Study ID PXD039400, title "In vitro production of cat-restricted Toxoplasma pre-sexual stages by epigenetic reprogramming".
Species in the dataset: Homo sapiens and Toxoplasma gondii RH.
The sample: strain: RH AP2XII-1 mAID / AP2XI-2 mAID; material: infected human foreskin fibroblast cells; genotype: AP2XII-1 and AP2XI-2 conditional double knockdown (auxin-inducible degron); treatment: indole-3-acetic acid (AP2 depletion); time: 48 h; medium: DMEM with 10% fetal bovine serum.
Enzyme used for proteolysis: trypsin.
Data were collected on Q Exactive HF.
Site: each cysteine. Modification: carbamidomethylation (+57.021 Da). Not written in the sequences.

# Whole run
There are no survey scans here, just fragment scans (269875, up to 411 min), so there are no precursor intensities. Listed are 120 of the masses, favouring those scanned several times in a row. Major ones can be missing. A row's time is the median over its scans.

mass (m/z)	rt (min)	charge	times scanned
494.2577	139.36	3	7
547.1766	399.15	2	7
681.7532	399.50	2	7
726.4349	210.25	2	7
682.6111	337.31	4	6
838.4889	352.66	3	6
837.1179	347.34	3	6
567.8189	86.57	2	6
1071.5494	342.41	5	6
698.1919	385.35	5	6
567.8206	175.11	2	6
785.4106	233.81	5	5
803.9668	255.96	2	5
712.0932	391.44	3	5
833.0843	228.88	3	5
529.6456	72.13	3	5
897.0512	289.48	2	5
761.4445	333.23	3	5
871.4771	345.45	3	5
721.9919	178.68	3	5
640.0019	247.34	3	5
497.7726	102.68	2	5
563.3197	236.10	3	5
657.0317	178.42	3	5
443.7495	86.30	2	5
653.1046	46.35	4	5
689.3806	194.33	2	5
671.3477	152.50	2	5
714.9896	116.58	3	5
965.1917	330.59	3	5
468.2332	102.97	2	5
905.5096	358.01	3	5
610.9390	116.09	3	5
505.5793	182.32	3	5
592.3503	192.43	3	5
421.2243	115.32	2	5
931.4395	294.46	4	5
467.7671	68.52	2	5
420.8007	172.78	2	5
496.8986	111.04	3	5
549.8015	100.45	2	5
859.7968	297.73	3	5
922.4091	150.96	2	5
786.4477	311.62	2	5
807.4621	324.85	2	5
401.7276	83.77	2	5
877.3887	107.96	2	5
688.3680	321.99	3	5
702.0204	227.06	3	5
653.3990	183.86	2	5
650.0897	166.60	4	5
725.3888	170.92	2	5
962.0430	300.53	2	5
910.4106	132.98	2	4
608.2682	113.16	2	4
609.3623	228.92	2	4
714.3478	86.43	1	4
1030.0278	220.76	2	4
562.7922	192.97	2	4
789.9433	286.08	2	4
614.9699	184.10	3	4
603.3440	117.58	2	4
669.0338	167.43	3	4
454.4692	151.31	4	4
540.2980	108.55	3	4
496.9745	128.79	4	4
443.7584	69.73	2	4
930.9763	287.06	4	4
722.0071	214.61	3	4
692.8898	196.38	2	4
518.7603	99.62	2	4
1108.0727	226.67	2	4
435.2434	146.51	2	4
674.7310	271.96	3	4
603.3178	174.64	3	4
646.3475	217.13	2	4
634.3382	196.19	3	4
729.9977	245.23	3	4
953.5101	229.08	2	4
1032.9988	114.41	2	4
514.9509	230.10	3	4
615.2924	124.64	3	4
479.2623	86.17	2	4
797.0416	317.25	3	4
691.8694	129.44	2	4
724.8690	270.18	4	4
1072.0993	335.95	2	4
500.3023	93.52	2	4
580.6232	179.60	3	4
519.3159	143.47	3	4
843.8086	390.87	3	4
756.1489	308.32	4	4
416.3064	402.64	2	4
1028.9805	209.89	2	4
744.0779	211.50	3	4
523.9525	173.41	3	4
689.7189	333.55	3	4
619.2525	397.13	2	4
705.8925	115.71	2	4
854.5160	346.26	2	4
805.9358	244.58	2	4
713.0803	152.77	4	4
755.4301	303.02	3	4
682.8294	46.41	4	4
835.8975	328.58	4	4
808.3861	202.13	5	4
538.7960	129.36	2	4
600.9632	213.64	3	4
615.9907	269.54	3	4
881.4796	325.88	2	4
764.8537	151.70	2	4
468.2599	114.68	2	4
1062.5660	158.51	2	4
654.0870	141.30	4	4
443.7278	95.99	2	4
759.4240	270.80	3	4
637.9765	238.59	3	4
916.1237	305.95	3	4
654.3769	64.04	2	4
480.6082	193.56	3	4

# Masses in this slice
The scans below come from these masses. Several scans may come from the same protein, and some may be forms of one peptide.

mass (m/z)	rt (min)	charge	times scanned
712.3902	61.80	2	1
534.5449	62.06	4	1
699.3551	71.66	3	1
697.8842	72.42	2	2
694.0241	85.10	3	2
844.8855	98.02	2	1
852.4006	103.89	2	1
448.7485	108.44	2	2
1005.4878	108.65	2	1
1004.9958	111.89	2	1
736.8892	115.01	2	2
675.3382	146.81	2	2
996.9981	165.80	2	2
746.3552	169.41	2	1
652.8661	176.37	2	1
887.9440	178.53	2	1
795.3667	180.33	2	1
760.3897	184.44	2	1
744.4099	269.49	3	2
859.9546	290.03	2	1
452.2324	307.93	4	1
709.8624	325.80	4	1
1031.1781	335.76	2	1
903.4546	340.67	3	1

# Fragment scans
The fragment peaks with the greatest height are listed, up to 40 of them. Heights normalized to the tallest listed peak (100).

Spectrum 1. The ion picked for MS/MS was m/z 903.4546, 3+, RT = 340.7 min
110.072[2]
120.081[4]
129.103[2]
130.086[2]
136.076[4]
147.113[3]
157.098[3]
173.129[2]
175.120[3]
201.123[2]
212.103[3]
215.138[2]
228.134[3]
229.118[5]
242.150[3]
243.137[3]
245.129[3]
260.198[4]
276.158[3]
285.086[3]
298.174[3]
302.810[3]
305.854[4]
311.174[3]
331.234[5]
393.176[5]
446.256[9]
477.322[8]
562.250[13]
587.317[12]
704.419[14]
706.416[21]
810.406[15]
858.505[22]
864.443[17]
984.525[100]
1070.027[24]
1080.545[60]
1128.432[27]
Assigned peaks: y1 147.113, y2 260.198, y3 331.234, y4 446.256, y6 706.416, y10 1080.545, b2 157.098, b3 228.134, y1-NH3 130.086, b4-H2O 311.174, a2 129.103, int(GATY) 393.176, H immonium 110.072, F immonium 120.081, Y immonium 136.076
Best hit: VGATYFM(+15.99)TYHTVLQTSADFIDALK [strong]
Source protein: NPC intracellular cholesterol transporter 1 (NPC1, O15118, Homo sapiens)

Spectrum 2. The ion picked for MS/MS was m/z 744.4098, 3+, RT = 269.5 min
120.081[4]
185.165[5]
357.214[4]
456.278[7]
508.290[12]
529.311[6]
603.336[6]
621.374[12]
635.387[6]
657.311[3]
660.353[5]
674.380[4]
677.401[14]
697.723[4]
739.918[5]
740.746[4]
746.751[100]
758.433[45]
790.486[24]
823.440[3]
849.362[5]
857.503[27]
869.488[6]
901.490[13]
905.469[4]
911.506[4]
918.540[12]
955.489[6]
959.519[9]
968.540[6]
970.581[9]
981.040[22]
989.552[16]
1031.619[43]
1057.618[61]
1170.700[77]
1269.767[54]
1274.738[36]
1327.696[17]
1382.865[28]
Assigned peaks: y4 508.290, y5 621.374, y6 758.433, y7 857.503, y8 970.581, y9 1057.618, y9++ 529.311, y10 1170.700, y11 1269.767, y11++ 635.387, y12 1382.865, b7 849.362
Best hit: VVQM(+15.99)CSQIVLSLVHIYAVR [very strong]
Source protein: Emp24/gp25L/p24 family protein (BN1205_059970, B9Q7B8, Toxoplasma gondii)
Apparently also in the isolation window: VISGVLQLGNIVFK (2+, m/z 743.96): b4 357.214, y6 677.401, y7 790.486, y8 918.540

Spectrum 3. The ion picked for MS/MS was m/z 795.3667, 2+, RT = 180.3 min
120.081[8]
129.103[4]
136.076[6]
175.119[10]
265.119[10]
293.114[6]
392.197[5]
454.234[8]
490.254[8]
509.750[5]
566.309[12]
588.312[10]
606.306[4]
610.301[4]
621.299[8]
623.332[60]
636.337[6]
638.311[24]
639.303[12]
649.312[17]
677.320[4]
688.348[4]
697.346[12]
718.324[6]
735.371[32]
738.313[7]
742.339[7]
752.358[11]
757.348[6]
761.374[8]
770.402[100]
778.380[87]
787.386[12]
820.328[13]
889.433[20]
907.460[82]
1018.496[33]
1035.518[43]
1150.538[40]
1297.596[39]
Assigned peaks: y1 175.119, y4 566.309, y5 623.332, y6 770.402, y7 907.460, y7++ 454.234, y8 1035.518, y9 1150.538, y10++ 649.312, b2 293.114, b6 820.328, y5-NH3 606.306, y8-NH3 1018.496, y8-NH3++ 509.750, a2 265.119, int(PFF) 392.197, F immonium 120.081, Y immonium 136.076
Best hit: EYFDQHFGPFFR [very strong]
Source protein: NPC intracellular cholesterol transporter 1 (NPC1, O15118, Homo sapiens)

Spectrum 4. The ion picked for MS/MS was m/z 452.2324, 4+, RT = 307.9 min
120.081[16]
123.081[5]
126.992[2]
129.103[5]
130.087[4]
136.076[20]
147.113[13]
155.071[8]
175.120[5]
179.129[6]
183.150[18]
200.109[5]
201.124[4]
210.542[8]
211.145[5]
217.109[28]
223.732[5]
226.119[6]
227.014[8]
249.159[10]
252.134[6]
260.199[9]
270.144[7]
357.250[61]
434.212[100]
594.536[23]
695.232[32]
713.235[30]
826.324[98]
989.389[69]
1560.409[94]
Assigned peaks: nothing assigned
Best hit: not identified

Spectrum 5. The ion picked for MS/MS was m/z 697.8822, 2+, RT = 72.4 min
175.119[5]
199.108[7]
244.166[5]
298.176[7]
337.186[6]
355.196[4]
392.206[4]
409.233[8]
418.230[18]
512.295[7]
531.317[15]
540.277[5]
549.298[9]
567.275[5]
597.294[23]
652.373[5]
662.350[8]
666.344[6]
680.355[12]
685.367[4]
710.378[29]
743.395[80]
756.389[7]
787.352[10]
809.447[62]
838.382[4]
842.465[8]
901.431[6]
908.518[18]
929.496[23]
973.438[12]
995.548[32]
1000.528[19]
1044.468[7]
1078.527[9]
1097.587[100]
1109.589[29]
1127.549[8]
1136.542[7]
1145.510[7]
Assigned peaks: y4 418.230, y5 531.317, y7 743.395, y8 842.465, y9 929.496, y10 1000.528, y11 1097.587, y11++ 549.298, b2 199.108, b3 298.176, b7 652.373, int(VPAS) 355.196, int(PASVPD) 567.275
Best hit: TPVPASVPDLPSSK [very strong]
Source protein: LITAF domain-containing protein (BN1205_005580, A0A0F7VCG5, Toxoplasma gondii)
Apparently also in the isolation window: EGVNSVVIGMPHR (2+, m/z 697.87): y1 175.119, y3 409.233, y5 597.294, y6 710.378, y7 809.447, y8 908.518, y9 995.548, y10 1109.589

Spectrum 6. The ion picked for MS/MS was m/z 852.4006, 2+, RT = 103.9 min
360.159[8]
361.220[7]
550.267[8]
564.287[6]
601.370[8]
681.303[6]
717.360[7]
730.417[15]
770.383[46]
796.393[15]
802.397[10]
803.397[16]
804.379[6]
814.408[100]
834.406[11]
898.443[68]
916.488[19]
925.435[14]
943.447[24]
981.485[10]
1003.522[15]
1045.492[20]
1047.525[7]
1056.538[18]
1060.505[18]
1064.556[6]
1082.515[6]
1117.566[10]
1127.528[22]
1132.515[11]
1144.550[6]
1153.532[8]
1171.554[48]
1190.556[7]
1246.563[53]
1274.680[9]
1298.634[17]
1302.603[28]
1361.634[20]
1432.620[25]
Assigned peaks: y5 601.370, y6 730.417, y7 916.488, y8 1003.522, y9 1117.566, y11 1361.634
Best hit: VAGDDENSWENLVQK [strong]
Source protein: LITAF domain-containing protein (BN1205_005580, A0A0F7VCG5, Toxoplasma gondii)

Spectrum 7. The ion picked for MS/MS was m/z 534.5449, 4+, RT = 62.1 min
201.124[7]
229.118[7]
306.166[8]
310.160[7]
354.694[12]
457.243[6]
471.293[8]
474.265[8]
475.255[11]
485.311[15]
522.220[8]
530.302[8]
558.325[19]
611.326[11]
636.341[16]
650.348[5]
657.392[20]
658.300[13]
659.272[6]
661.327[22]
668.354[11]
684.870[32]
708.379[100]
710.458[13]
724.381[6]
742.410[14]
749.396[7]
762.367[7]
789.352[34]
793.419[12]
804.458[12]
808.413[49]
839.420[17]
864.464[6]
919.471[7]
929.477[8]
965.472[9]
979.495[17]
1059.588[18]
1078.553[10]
Assigned peaks: y4 485.311, y6 710.458, y9 1059.588, y9++ 530.302, y11++ 636.341, y12++ 684.870, y18+++ 650.348, b7 668.354, b18-H2O++ 929.477, int(PPDPD) 522.220
Best hit: VSVEGPVVPPDPDHPKPQIK [strong]
Source protein: Emp24/gp25L/p24 family protein (BN1205_059970, B9Q7B8, Toxoplasma gondii)

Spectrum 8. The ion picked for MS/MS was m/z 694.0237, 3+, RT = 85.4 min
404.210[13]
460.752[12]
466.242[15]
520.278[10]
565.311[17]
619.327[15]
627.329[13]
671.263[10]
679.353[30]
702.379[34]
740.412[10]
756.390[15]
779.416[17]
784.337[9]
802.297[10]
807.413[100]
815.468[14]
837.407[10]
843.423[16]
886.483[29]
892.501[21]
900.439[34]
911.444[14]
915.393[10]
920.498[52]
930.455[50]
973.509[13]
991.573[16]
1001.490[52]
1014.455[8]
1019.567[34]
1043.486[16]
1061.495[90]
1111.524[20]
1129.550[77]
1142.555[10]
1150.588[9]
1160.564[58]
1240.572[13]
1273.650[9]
Assigned peaks: y5 619.327, y6 756.390, y7 843.423, y8 930.455, y9 1061.495, y10 1160.564, y11 1273.650, b4 466.242, b5 565.311, b6 679.353, b7 807.413, b7++ 404.210, b8 920.498, b8++ 460.752, b9 1019.567, y9-H2O 1043.486, y10-H2O 1142.555, b15-H2O++ 837.407, a7 779.416, a8 892.501, a9 991.573
Best hit: RPPDVNQLVMSSHTEELK [very strong]
Source protein: Emp24/gp25L/p24 family protein (BN1205_059970, B9Q7B8, Toxoplasma gondii)

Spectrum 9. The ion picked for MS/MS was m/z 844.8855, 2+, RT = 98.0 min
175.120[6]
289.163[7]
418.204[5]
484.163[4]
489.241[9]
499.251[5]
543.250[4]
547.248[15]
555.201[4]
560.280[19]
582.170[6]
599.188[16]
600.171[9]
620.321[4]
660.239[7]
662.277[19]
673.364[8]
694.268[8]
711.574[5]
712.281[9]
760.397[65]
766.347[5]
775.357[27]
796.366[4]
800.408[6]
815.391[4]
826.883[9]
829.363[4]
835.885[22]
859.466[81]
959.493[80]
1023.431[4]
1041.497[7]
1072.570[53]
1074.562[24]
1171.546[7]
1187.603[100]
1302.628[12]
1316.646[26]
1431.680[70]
Assigned peaks: y1 175.120, y2 289.163, y3 418.204, y4 547.248, y5 662.277, y6 775.357, y8 959.493, y9 1072.570, y10 1187.603, y11 1302.628, y12 1431.680, y7-NH3 829.363, b4-H2O 484.163, b5-H2O 599.188, b5-NH3 600.171, b6-H2O 712.281, parent-H2O++ 835.885
Best hit: QEEDDLLALDEENR [very strong]
Source protein: LITAF domain-containing protein (BN1205_005580, A0A0F7VCG5, Toxoplasma gondii)
Apparently also in the isolation window: GVVNENDVVSIAAEGGR (2+, m/z 843.43): y5 489.241, b5 499.251, y6 560.280, y7 673.364, y8 760.397, y9 859.466, y13 1316.646

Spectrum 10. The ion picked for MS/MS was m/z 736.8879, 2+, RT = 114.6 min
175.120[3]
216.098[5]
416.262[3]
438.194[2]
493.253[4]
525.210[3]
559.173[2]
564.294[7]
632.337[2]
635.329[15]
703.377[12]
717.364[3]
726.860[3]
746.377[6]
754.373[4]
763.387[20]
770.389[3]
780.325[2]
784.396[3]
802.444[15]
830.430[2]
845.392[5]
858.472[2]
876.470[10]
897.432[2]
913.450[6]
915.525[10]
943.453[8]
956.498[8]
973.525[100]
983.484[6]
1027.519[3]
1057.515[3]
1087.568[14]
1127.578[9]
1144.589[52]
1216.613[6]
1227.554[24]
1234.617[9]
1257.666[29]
Assigned peaks: y1 175.120, y4 493.253, y5 564.294, y6 635.329, y7 763.387, y8 876.470, y9 973.525, y10 1087.568, y11 1144.589, y12 1257.666, b2 216.098, y9-NH3 956.498
Best hit: SQLGNPLQAAGNFR [very strong]
Source protein: LITAF domain-containing protein (BN1205_005580, A0A0F7VCG5, Toxoplasma gondii)

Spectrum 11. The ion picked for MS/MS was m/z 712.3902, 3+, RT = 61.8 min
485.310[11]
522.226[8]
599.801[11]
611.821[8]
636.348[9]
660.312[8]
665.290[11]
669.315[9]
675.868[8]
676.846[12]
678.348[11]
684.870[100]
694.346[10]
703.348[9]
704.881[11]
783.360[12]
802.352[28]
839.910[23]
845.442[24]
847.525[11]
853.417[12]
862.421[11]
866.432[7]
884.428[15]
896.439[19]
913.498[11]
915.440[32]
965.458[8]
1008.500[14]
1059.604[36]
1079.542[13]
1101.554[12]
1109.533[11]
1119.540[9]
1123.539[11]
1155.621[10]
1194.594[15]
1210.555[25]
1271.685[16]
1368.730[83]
The same neutral mass as scan 7, at another charge and at about the same time. Recurring here: scan 7's y4, y9, y11++ and y12++.
Assigned peaks: y4 485.310, y7 847.525, y9 1059.604, y11 1271.685, y11++ 636.348, y12 1368.730, y12++ 684.870, y12-H2O++ 675.868, b12-H2O 1155.621, int(PPDPD) 522.226
Best hit: VSVEGPVVPPDPDHPKPQIK [strong]
Source protein: Emp24/gp25L/p24 family protein (BN1205_059970, B9Q7B8, Toxoplasma gondii)

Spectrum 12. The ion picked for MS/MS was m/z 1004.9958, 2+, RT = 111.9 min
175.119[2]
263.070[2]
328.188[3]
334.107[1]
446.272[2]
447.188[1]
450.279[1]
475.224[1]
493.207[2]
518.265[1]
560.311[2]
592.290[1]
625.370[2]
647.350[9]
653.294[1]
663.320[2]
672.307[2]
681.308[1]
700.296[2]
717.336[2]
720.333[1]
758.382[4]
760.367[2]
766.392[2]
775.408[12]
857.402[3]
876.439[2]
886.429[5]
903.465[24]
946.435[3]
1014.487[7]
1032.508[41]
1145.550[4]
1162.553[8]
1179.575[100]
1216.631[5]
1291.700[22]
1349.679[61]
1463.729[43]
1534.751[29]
Assigned peaks: y1 175.119, y4 446.272, y5 560.311, y6 647.350, y7 775.408, y8 903.465, y9 1032.508, y10 1179.575, y12 1349.679, y13 1463.729, y14 1534.751, b3 328.188, b4 475.224, y7-NH3 758.382, y8-NH3 886.429, y9-H2O 1014.487, y10-NH3 1162.553, b7-NH3 700.296, int(DM(+15.99)) 263.070, int(DM(+15.99)A) 334.107, int(LFEQ) 518.265
Best hit: VLDM(+15.99)ANGLFEQQSNSLAR [very strong]
Source protein: Emp24/gp25L/p24 family protein (BN1205_059970, B9Q7B8, Toxoplasma gondii)

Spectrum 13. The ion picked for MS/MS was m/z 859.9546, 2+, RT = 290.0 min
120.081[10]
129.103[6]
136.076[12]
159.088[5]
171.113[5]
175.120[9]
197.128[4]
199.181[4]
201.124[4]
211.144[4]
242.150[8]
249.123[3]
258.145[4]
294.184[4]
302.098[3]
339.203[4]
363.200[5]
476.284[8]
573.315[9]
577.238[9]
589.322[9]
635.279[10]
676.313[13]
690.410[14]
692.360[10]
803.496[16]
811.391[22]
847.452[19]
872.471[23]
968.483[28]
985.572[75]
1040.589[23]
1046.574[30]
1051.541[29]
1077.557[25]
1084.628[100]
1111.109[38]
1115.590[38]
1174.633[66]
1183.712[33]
Assigned peaks: y1 175.120, y7 872.471, y8 985.572, y9 1084.628, y10 1183.712, b6 635.279, int(DGE) 302.098, Y immonium 136.076
Best hit: YADGEVVIQILDEVR [weak]
Source protein: ribose-phosphate diphosphokinase (BN1205_032510, B9QGS9, Toxoplasma gondii), if the peptide is right

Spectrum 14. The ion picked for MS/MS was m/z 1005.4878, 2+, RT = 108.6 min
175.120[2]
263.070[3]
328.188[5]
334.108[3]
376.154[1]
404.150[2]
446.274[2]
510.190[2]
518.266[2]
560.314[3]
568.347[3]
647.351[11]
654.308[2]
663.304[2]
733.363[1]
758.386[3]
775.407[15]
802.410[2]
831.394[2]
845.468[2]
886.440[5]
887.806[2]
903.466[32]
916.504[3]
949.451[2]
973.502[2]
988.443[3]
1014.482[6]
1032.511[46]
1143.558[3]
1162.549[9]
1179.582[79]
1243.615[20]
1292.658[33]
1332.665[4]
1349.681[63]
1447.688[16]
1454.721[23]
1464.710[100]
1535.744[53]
Against scan 12, this peptide measures about 0.98 Da heavier. The peaks in common include scan 12's y4, y5, y6, y7, y8, y9, y10 and y12. Moved by the same mass: that scan's y13 to 1464.710, y14 to 1535.744.
Assigned peaks: y1 175.120, y4 446.274, y5 560.314, y6 647.351, y7 775.407, y8 903.466, y9 1032.511, y10 1179.582, y11 1292.658, y12 1349.681, y13 1464.710, y14 1535.744, b3 328.188, b8 831.394, y7-NH3 758.386, y8-NH3 886.440, y10-NH3 1162.549, y12-NH3 1332.665, y13-NH3 1447.688, b7-CH4SO 654.308, int(DM(+15.99)) 263.070, int(DM(+15.99)A) 334.108, int(LDM(+15.99)) 376.154, int(LFEQ) 518.266
Best hit: VLDM(+15.99)AN(+0.98)GLFEQQSNSLAR [very strong]
Source protein: Emp24/gp25L/p24 family protein (BN1205_059970, B9Q7B8, Toxoplasma gondii)

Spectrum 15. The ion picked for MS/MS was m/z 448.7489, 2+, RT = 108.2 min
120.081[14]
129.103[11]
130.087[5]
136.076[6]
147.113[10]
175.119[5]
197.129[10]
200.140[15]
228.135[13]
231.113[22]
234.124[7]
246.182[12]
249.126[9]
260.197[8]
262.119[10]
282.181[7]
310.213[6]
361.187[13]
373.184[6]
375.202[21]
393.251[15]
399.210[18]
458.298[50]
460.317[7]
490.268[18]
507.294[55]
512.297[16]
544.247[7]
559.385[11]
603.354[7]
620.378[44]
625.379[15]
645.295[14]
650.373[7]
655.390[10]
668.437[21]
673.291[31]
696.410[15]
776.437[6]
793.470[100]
Assigned peaks: y1 147.113, y2 246.182, y3 393.251, y4 507.294, y5 620.378, y1-H2O 129.103, y1-NH3 130.087, y4-NH3 490.268, y5-NH3 603.354, a2 249.126, int(NFV) 361.187, int(FIN) 375.202, F immonium 120.081
Best hit: EFINFVK [very strong]
Source protein: NPC intracellular cholesterol transporter 1 (NPC1, O15118, Homo sapiens)

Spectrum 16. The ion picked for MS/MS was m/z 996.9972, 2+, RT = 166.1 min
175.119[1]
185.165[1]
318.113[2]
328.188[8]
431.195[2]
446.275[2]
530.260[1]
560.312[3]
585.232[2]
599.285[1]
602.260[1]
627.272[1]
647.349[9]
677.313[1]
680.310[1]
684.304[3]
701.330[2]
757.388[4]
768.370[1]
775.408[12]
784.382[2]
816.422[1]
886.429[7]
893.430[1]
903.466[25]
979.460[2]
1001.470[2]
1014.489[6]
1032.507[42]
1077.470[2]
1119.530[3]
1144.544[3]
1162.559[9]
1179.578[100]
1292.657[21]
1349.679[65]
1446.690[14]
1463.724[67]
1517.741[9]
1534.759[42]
Against scan 12, this peptide measures about 16.00 Da lighter. Shared peaks include that scan's y6, y7, y8, y9, y10, y12, y13 and y14.
Assigned peaks: y1 175.119, y4 446.275, y5 560.312, y6 647.349, y7 775.408, y8 903.466, y9 1032.507, y10 1179.578, y11 1292.657, y12 1349.679, y13 1463.724, y14 1534.759, b3 328.188, b5 530.260, b7 701.330, y7-H2O 757.388, y8-NH3 886.429, y9-H2O 1014.489, y10-NH3 1162.559, y13-NH3 1446.690, y14-NH3 1517.741, b6-NH3 627.272, b7-NH3 684.304, a2 185.165, int(DMA) 318.113, int(LDMA) 431.195
Best hit: VLDMANGLFEQQSNSLAR [very strong]
Source protein: Emp24/gp25L/p24 family protein (BN1205_059970, B9Q7B8, Toxoplasma gondii)

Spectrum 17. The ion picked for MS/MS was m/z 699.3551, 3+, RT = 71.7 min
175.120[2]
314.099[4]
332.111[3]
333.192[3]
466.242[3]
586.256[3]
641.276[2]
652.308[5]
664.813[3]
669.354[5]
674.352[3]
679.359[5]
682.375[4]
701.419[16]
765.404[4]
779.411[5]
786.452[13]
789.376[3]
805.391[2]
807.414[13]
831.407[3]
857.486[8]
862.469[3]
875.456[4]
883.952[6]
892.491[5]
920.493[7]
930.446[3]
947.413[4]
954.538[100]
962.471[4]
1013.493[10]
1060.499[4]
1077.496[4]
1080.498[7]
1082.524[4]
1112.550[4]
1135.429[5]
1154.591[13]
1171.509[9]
Against scan 8, the neutral mass is about 15.99 Da heavier. The peaks in common include scan 8's b4, b6, b7, b8 and y8. Shifted by that mass: that scan's y9 to 1077.496.
Assigned peaks: y8 930.446, y9 1077.496, b4 466.242, b6 679.359, b7 807.414, b8 920.493, y9-CH4SO 1013.493
Best hit: RPPDVNQLVM(+15.99)SSHTEELK [strong]
Source protein: Emp24/gp25L/p24 family protein (BN1205_059970, B9Q7B8, Toxoplasma gondii)

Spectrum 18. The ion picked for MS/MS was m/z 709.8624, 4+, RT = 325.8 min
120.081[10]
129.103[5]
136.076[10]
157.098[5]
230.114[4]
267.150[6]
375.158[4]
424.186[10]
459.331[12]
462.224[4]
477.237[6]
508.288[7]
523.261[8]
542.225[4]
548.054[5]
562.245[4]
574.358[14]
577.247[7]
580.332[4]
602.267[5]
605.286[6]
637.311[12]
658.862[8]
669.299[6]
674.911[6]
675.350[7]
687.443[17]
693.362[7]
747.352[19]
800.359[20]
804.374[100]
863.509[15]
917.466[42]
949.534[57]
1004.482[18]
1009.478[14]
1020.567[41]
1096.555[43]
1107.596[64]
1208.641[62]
Assigned peaks: y4 459.331, y5 574.358, y6 687.443, y8 949.534, y9 1020.567, y10 1107.596, y11 1208.641, b2 157.098, a2 129.103, int(QT) 230.114, F immonium 120.081, Y immonium 136.076
Best hit: VGATYFM(+15.99)TYHTVLQTSADFIDALKK [strong]
Source protein: NPC intracellular cholesterol transporter 1 (NPC1, O15118, Homo sapiens)

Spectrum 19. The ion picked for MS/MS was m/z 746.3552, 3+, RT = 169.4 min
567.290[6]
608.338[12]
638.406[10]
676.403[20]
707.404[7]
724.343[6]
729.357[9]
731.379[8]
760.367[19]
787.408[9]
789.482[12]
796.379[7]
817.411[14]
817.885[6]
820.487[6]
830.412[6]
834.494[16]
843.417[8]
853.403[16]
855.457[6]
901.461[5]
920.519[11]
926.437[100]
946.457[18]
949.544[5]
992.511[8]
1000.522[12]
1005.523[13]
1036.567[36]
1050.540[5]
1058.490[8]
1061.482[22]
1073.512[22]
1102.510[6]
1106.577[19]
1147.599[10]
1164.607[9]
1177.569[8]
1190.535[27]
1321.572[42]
Assigned peaks: y8 817.411, y9 946.457, y10 1061.482, y11 1190.535, y12 1321.572, y15++ 817.885, y16++ 853.403, y7-NH3 729.357
Best hit: GGDSTLASLLMEDEAGEAGEKR selected as M+1 [strong]
Source protein: LITAF domain-containing protein (BN1205_005580, A0A0F7VCG5, Toxoplasma gondii)

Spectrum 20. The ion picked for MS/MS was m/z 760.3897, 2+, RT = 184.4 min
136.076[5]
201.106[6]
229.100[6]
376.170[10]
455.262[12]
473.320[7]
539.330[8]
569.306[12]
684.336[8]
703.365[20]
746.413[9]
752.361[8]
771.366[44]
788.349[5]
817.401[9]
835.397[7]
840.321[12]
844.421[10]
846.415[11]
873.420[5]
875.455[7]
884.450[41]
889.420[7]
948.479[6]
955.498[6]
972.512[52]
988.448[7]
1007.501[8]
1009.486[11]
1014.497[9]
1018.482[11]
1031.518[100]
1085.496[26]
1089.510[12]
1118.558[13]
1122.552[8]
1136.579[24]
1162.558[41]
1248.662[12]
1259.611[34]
Assigned peaks: y4 455.262, y5 569.306, y6 684.336, y7 771.366, y8 884.450, y9 1031.518, y11 1259.611, b10 1162.558, y9-NH3 1014.497, int(PM-CO) 201.106, int(PM) 229.100, int(PMF) 376.170
Best hit: FLPMFLSDNPNPK [very strong]
Source protein: NPC intracellular cholesterol transporter 1 (NPC1, O15118, Homo sapiens)
Apparently also in the isolation window: QALYPSFGYLYPEGTDGLRK (3+, m/z 759.05): y4 473.320, y7 746.413, y8 875.455, y9 972.512, y11 1248.662

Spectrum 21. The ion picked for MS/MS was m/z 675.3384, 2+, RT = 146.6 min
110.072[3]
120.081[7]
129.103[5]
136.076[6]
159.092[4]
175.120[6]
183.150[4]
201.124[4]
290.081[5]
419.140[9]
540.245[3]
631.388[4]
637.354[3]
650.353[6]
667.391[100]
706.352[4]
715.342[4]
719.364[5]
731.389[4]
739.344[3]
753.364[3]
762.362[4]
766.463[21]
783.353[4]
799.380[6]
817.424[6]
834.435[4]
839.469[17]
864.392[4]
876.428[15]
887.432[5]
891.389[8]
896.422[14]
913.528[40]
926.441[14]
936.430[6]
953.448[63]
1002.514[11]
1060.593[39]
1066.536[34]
Assigned peaks: y1 175.120, y6 667.391, y7 766.463, y8 913.528, y9 1060.593, b2 290.081, b3-H2O 419.140, F immonium 120.081
Best hit: ECFFVPINAPR [very strong]
Source protein: Emp24/gp25L/p24 family protein (BN1205_059970, B9Q7B8, Toxoplasma gondii)

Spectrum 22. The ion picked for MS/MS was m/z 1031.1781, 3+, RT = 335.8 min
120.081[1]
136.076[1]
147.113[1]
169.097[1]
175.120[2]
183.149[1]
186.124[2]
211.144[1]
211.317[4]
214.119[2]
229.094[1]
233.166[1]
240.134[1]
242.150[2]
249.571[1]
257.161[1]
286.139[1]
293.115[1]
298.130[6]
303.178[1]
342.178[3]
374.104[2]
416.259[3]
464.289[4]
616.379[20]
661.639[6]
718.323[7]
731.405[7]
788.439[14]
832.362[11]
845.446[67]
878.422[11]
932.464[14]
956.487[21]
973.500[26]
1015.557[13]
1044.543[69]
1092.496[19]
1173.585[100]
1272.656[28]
Assigned peaks: y1 175.120, y2 303.178, y3 416.259, y5 616.379, y6 731.405, y7 788.439, y8 845.446, y9 973.500, y10 1044.543, y11 1173.585, y12 1272.656, b2 214.119, b7 832.362, b9 1092.496, y9-NH3 956.487, a2 186.124, int(NN) 229.094, int(LQ) 242.150, int(LDG) 286.139, int(INN) 342.178, F immonium 120.081
Best hit: NVEDM(+15.99)VQFINNILDGTVEAQGGDSILQR [very strong]
Source protein: Protein disulfide-isomerase TMX3 (TMX3, Q96JJ7, Homo sapiens)

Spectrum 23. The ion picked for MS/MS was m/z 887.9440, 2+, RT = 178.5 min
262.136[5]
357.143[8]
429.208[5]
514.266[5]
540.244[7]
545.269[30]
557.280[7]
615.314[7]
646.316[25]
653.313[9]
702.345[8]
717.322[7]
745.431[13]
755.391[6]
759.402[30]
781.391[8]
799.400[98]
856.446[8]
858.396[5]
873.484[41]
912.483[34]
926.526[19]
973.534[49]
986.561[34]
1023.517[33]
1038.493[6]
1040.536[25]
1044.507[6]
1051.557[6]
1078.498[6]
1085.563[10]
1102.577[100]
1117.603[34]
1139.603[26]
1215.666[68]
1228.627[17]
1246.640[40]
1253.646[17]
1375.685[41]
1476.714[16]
Assigned peaks: y4 514.266, y5 615.314, y6 702.345, y7 799.400, y8 912.483, y9 1040.536, y10 1139.603, y11 1253.646, y7-H2O 781.391, y9-NH3 1023.517, b4-H2O 357.143, b7-H2O 717.322
Best hit: ESSAFNVQLPSTGYFK [strong]
Source protein: Emp24/gp25L/p24 family protein (BN1205_059970, B9Q7B8, Toxoplasma gondii)
Apparently also in the isolation window: SLNNQIETLLTPEGSR (2+, m/z 886.47): b4 429.208, y5 545.269, y6 646.316, y7 759.402, y9 973.534, y10 1102.577

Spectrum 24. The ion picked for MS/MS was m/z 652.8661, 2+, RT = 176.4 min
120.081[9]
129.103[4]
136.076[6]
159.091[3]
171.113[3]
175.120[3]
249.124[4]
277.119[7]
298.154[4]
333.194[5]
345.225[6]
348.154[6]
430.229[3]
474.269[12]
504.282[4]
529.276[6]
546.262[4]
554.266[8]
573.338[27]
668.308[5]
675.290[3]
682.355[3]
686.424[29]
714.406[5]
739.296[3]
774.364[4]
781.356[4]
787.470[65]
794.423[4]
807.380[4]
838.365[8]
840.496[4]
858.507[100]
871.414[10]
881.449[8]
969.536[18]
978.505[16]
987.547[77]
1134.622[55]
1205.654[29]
Assigned peaks: y1 175.120, y3 345.225, y4 474.269, y5 573.338, y6 686.424, y7 787.470, y8 858.507, y9 987.547, y10 1134.622, y11 1205.654, b2 171.113, y8-H2O 840.496, y9-H2O 969.536, int(FE-CO) 249.124, int(FE) 277.119, int(AFE) 348.154, F immonium 120.081
Best hit: VAFEATLVELGR [very strong]
Source protein: LITAF domain-containing protein (BN1205_005580, A0A0F7VCG5, Toxoplasma gondii)

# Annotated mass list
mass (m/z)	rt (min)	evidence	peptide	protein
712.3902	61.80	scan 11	VSVEGPVVPPDPDHPKPQIK	Emp24/gp25L/p24 family protein (B9Q7B8)
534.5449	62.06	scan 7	VSVEGPVVPPDPDHPKPQIK	Emp24/gp25L/p24 family protein (B9Q7B8)
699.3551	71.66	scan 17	RPPDVNQLVM(+15.99)SSHTEELK	Emp24/gp25L/p24 family protein (B9Q7B8)
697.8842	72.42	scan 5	TPVPASVPDLPSSK	LITAF domain-containing protein (A0A0F7VCG5)
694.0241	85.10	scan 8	RPPDVNQLVMSSHTEELK	Emp24/gp25L/p24 family protein (B9Q7B8)
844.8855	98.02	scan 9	QEEDDLLALDEENR	LITAF domain-containing protein (A0A0F7VCG5)
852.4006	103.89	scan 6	VAGDDENSWENLVQK	LITAF domain-containing protein (A0A0F7VCG5)
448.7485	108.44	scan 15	EFINFVK	NPC1
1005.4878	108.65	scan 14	VLDM(+15.99)AN(+0.98)GLFEQQSNSLAR	Emp24/gp25L/p24 family protein (B9Q7B8)
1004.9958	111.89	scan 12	VLDM(+15.99)ANGLFEQQSNSLAR	Emp24/gp25L/p24 family protein (B9Q7B8)
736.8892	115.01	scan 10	SQLGNPLQAAGNFR	LITAF domain-containing protein (A0A0F7VCG5)
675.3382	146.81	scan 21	ECFFVPINAPR	Emp24/gp25L/p24 family protein (B9Q7B8)
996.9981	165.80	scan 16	VLDMANGLFEQQSNSLAR	Emp24/gp25L/p24 family protein (B9Q7B8)
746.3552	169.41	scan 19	GGDSTLASLLMEDEAGEAGEKR selected as M+1	LITAF domain-containing protein (A0A0F7VCG5)
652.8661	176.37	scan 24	VAFEATLVELGR	LITAF domain-containing protein (A0A0F7VCG5)
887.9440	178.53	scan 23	ESSAFNVQLPSTGYFK	Emp24/gp25L/p24 family protein (B9Q7B8)
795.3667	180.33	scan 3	EYFDQHFGPFFR	NPC1
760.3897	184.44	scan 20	FLPMFLSDNPNPK	NPC1
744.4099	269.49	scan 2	VVQM(+15.99)CSQIVLSLVHIYAVR	Emp24/gp25L/p24 family protein (B9Q7B8)
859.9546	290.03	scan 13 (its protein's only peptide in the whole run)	YADGEVVIQILDEVR (only a guess)	ribose-phosphate diphosphokinase (B9QGS9), if the peptide is right (rests on one peptide)
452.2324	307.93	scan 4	no label	-
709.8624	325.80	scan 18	VGATYFM(+15.99)TYHTVLQTSADFIDALKK	NPC1
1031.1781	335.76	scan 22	NVEDM(+15.99)VQFINNILDGTVEAQGGDSILQR	TMX3
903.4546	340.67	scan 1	VGATYFM(+15.99)TYHTVLQTSADFIDALK	NPC1

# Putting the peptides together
- Scans 1, 3, 15, 18 and 20: 5 peptides of NPC intracellular cholesterol transporter 1 (NPC1, O15118, Homo sapiens). These scans cover residues 393-404, 586-592, 998-1010 and 1033-1057 of its 1278 residues.
- Scans 2, 7, 8, 11, 12, 14, 16, 17, 21 and 23: 6 peptides of Emp24/gp25L/p24 family protein (BN1205_059970, B9Q7B8, Toxoplasma gondii). These scans cover residues 64-74, 92-111, 121-136, 172-189, 195-212 and 232-250 of its 259 residues.
- Scans 5, 6, 9, 10, 19 and 24: 6 peptides of LITAF domain-containing protein (BN1205_005580, A0A0F7VCG5, Toxoplasma gondii). These scans cover residues 12-25, 188-201, 257-278, 284-297, 327-338 and 511-525 of its 800 residues.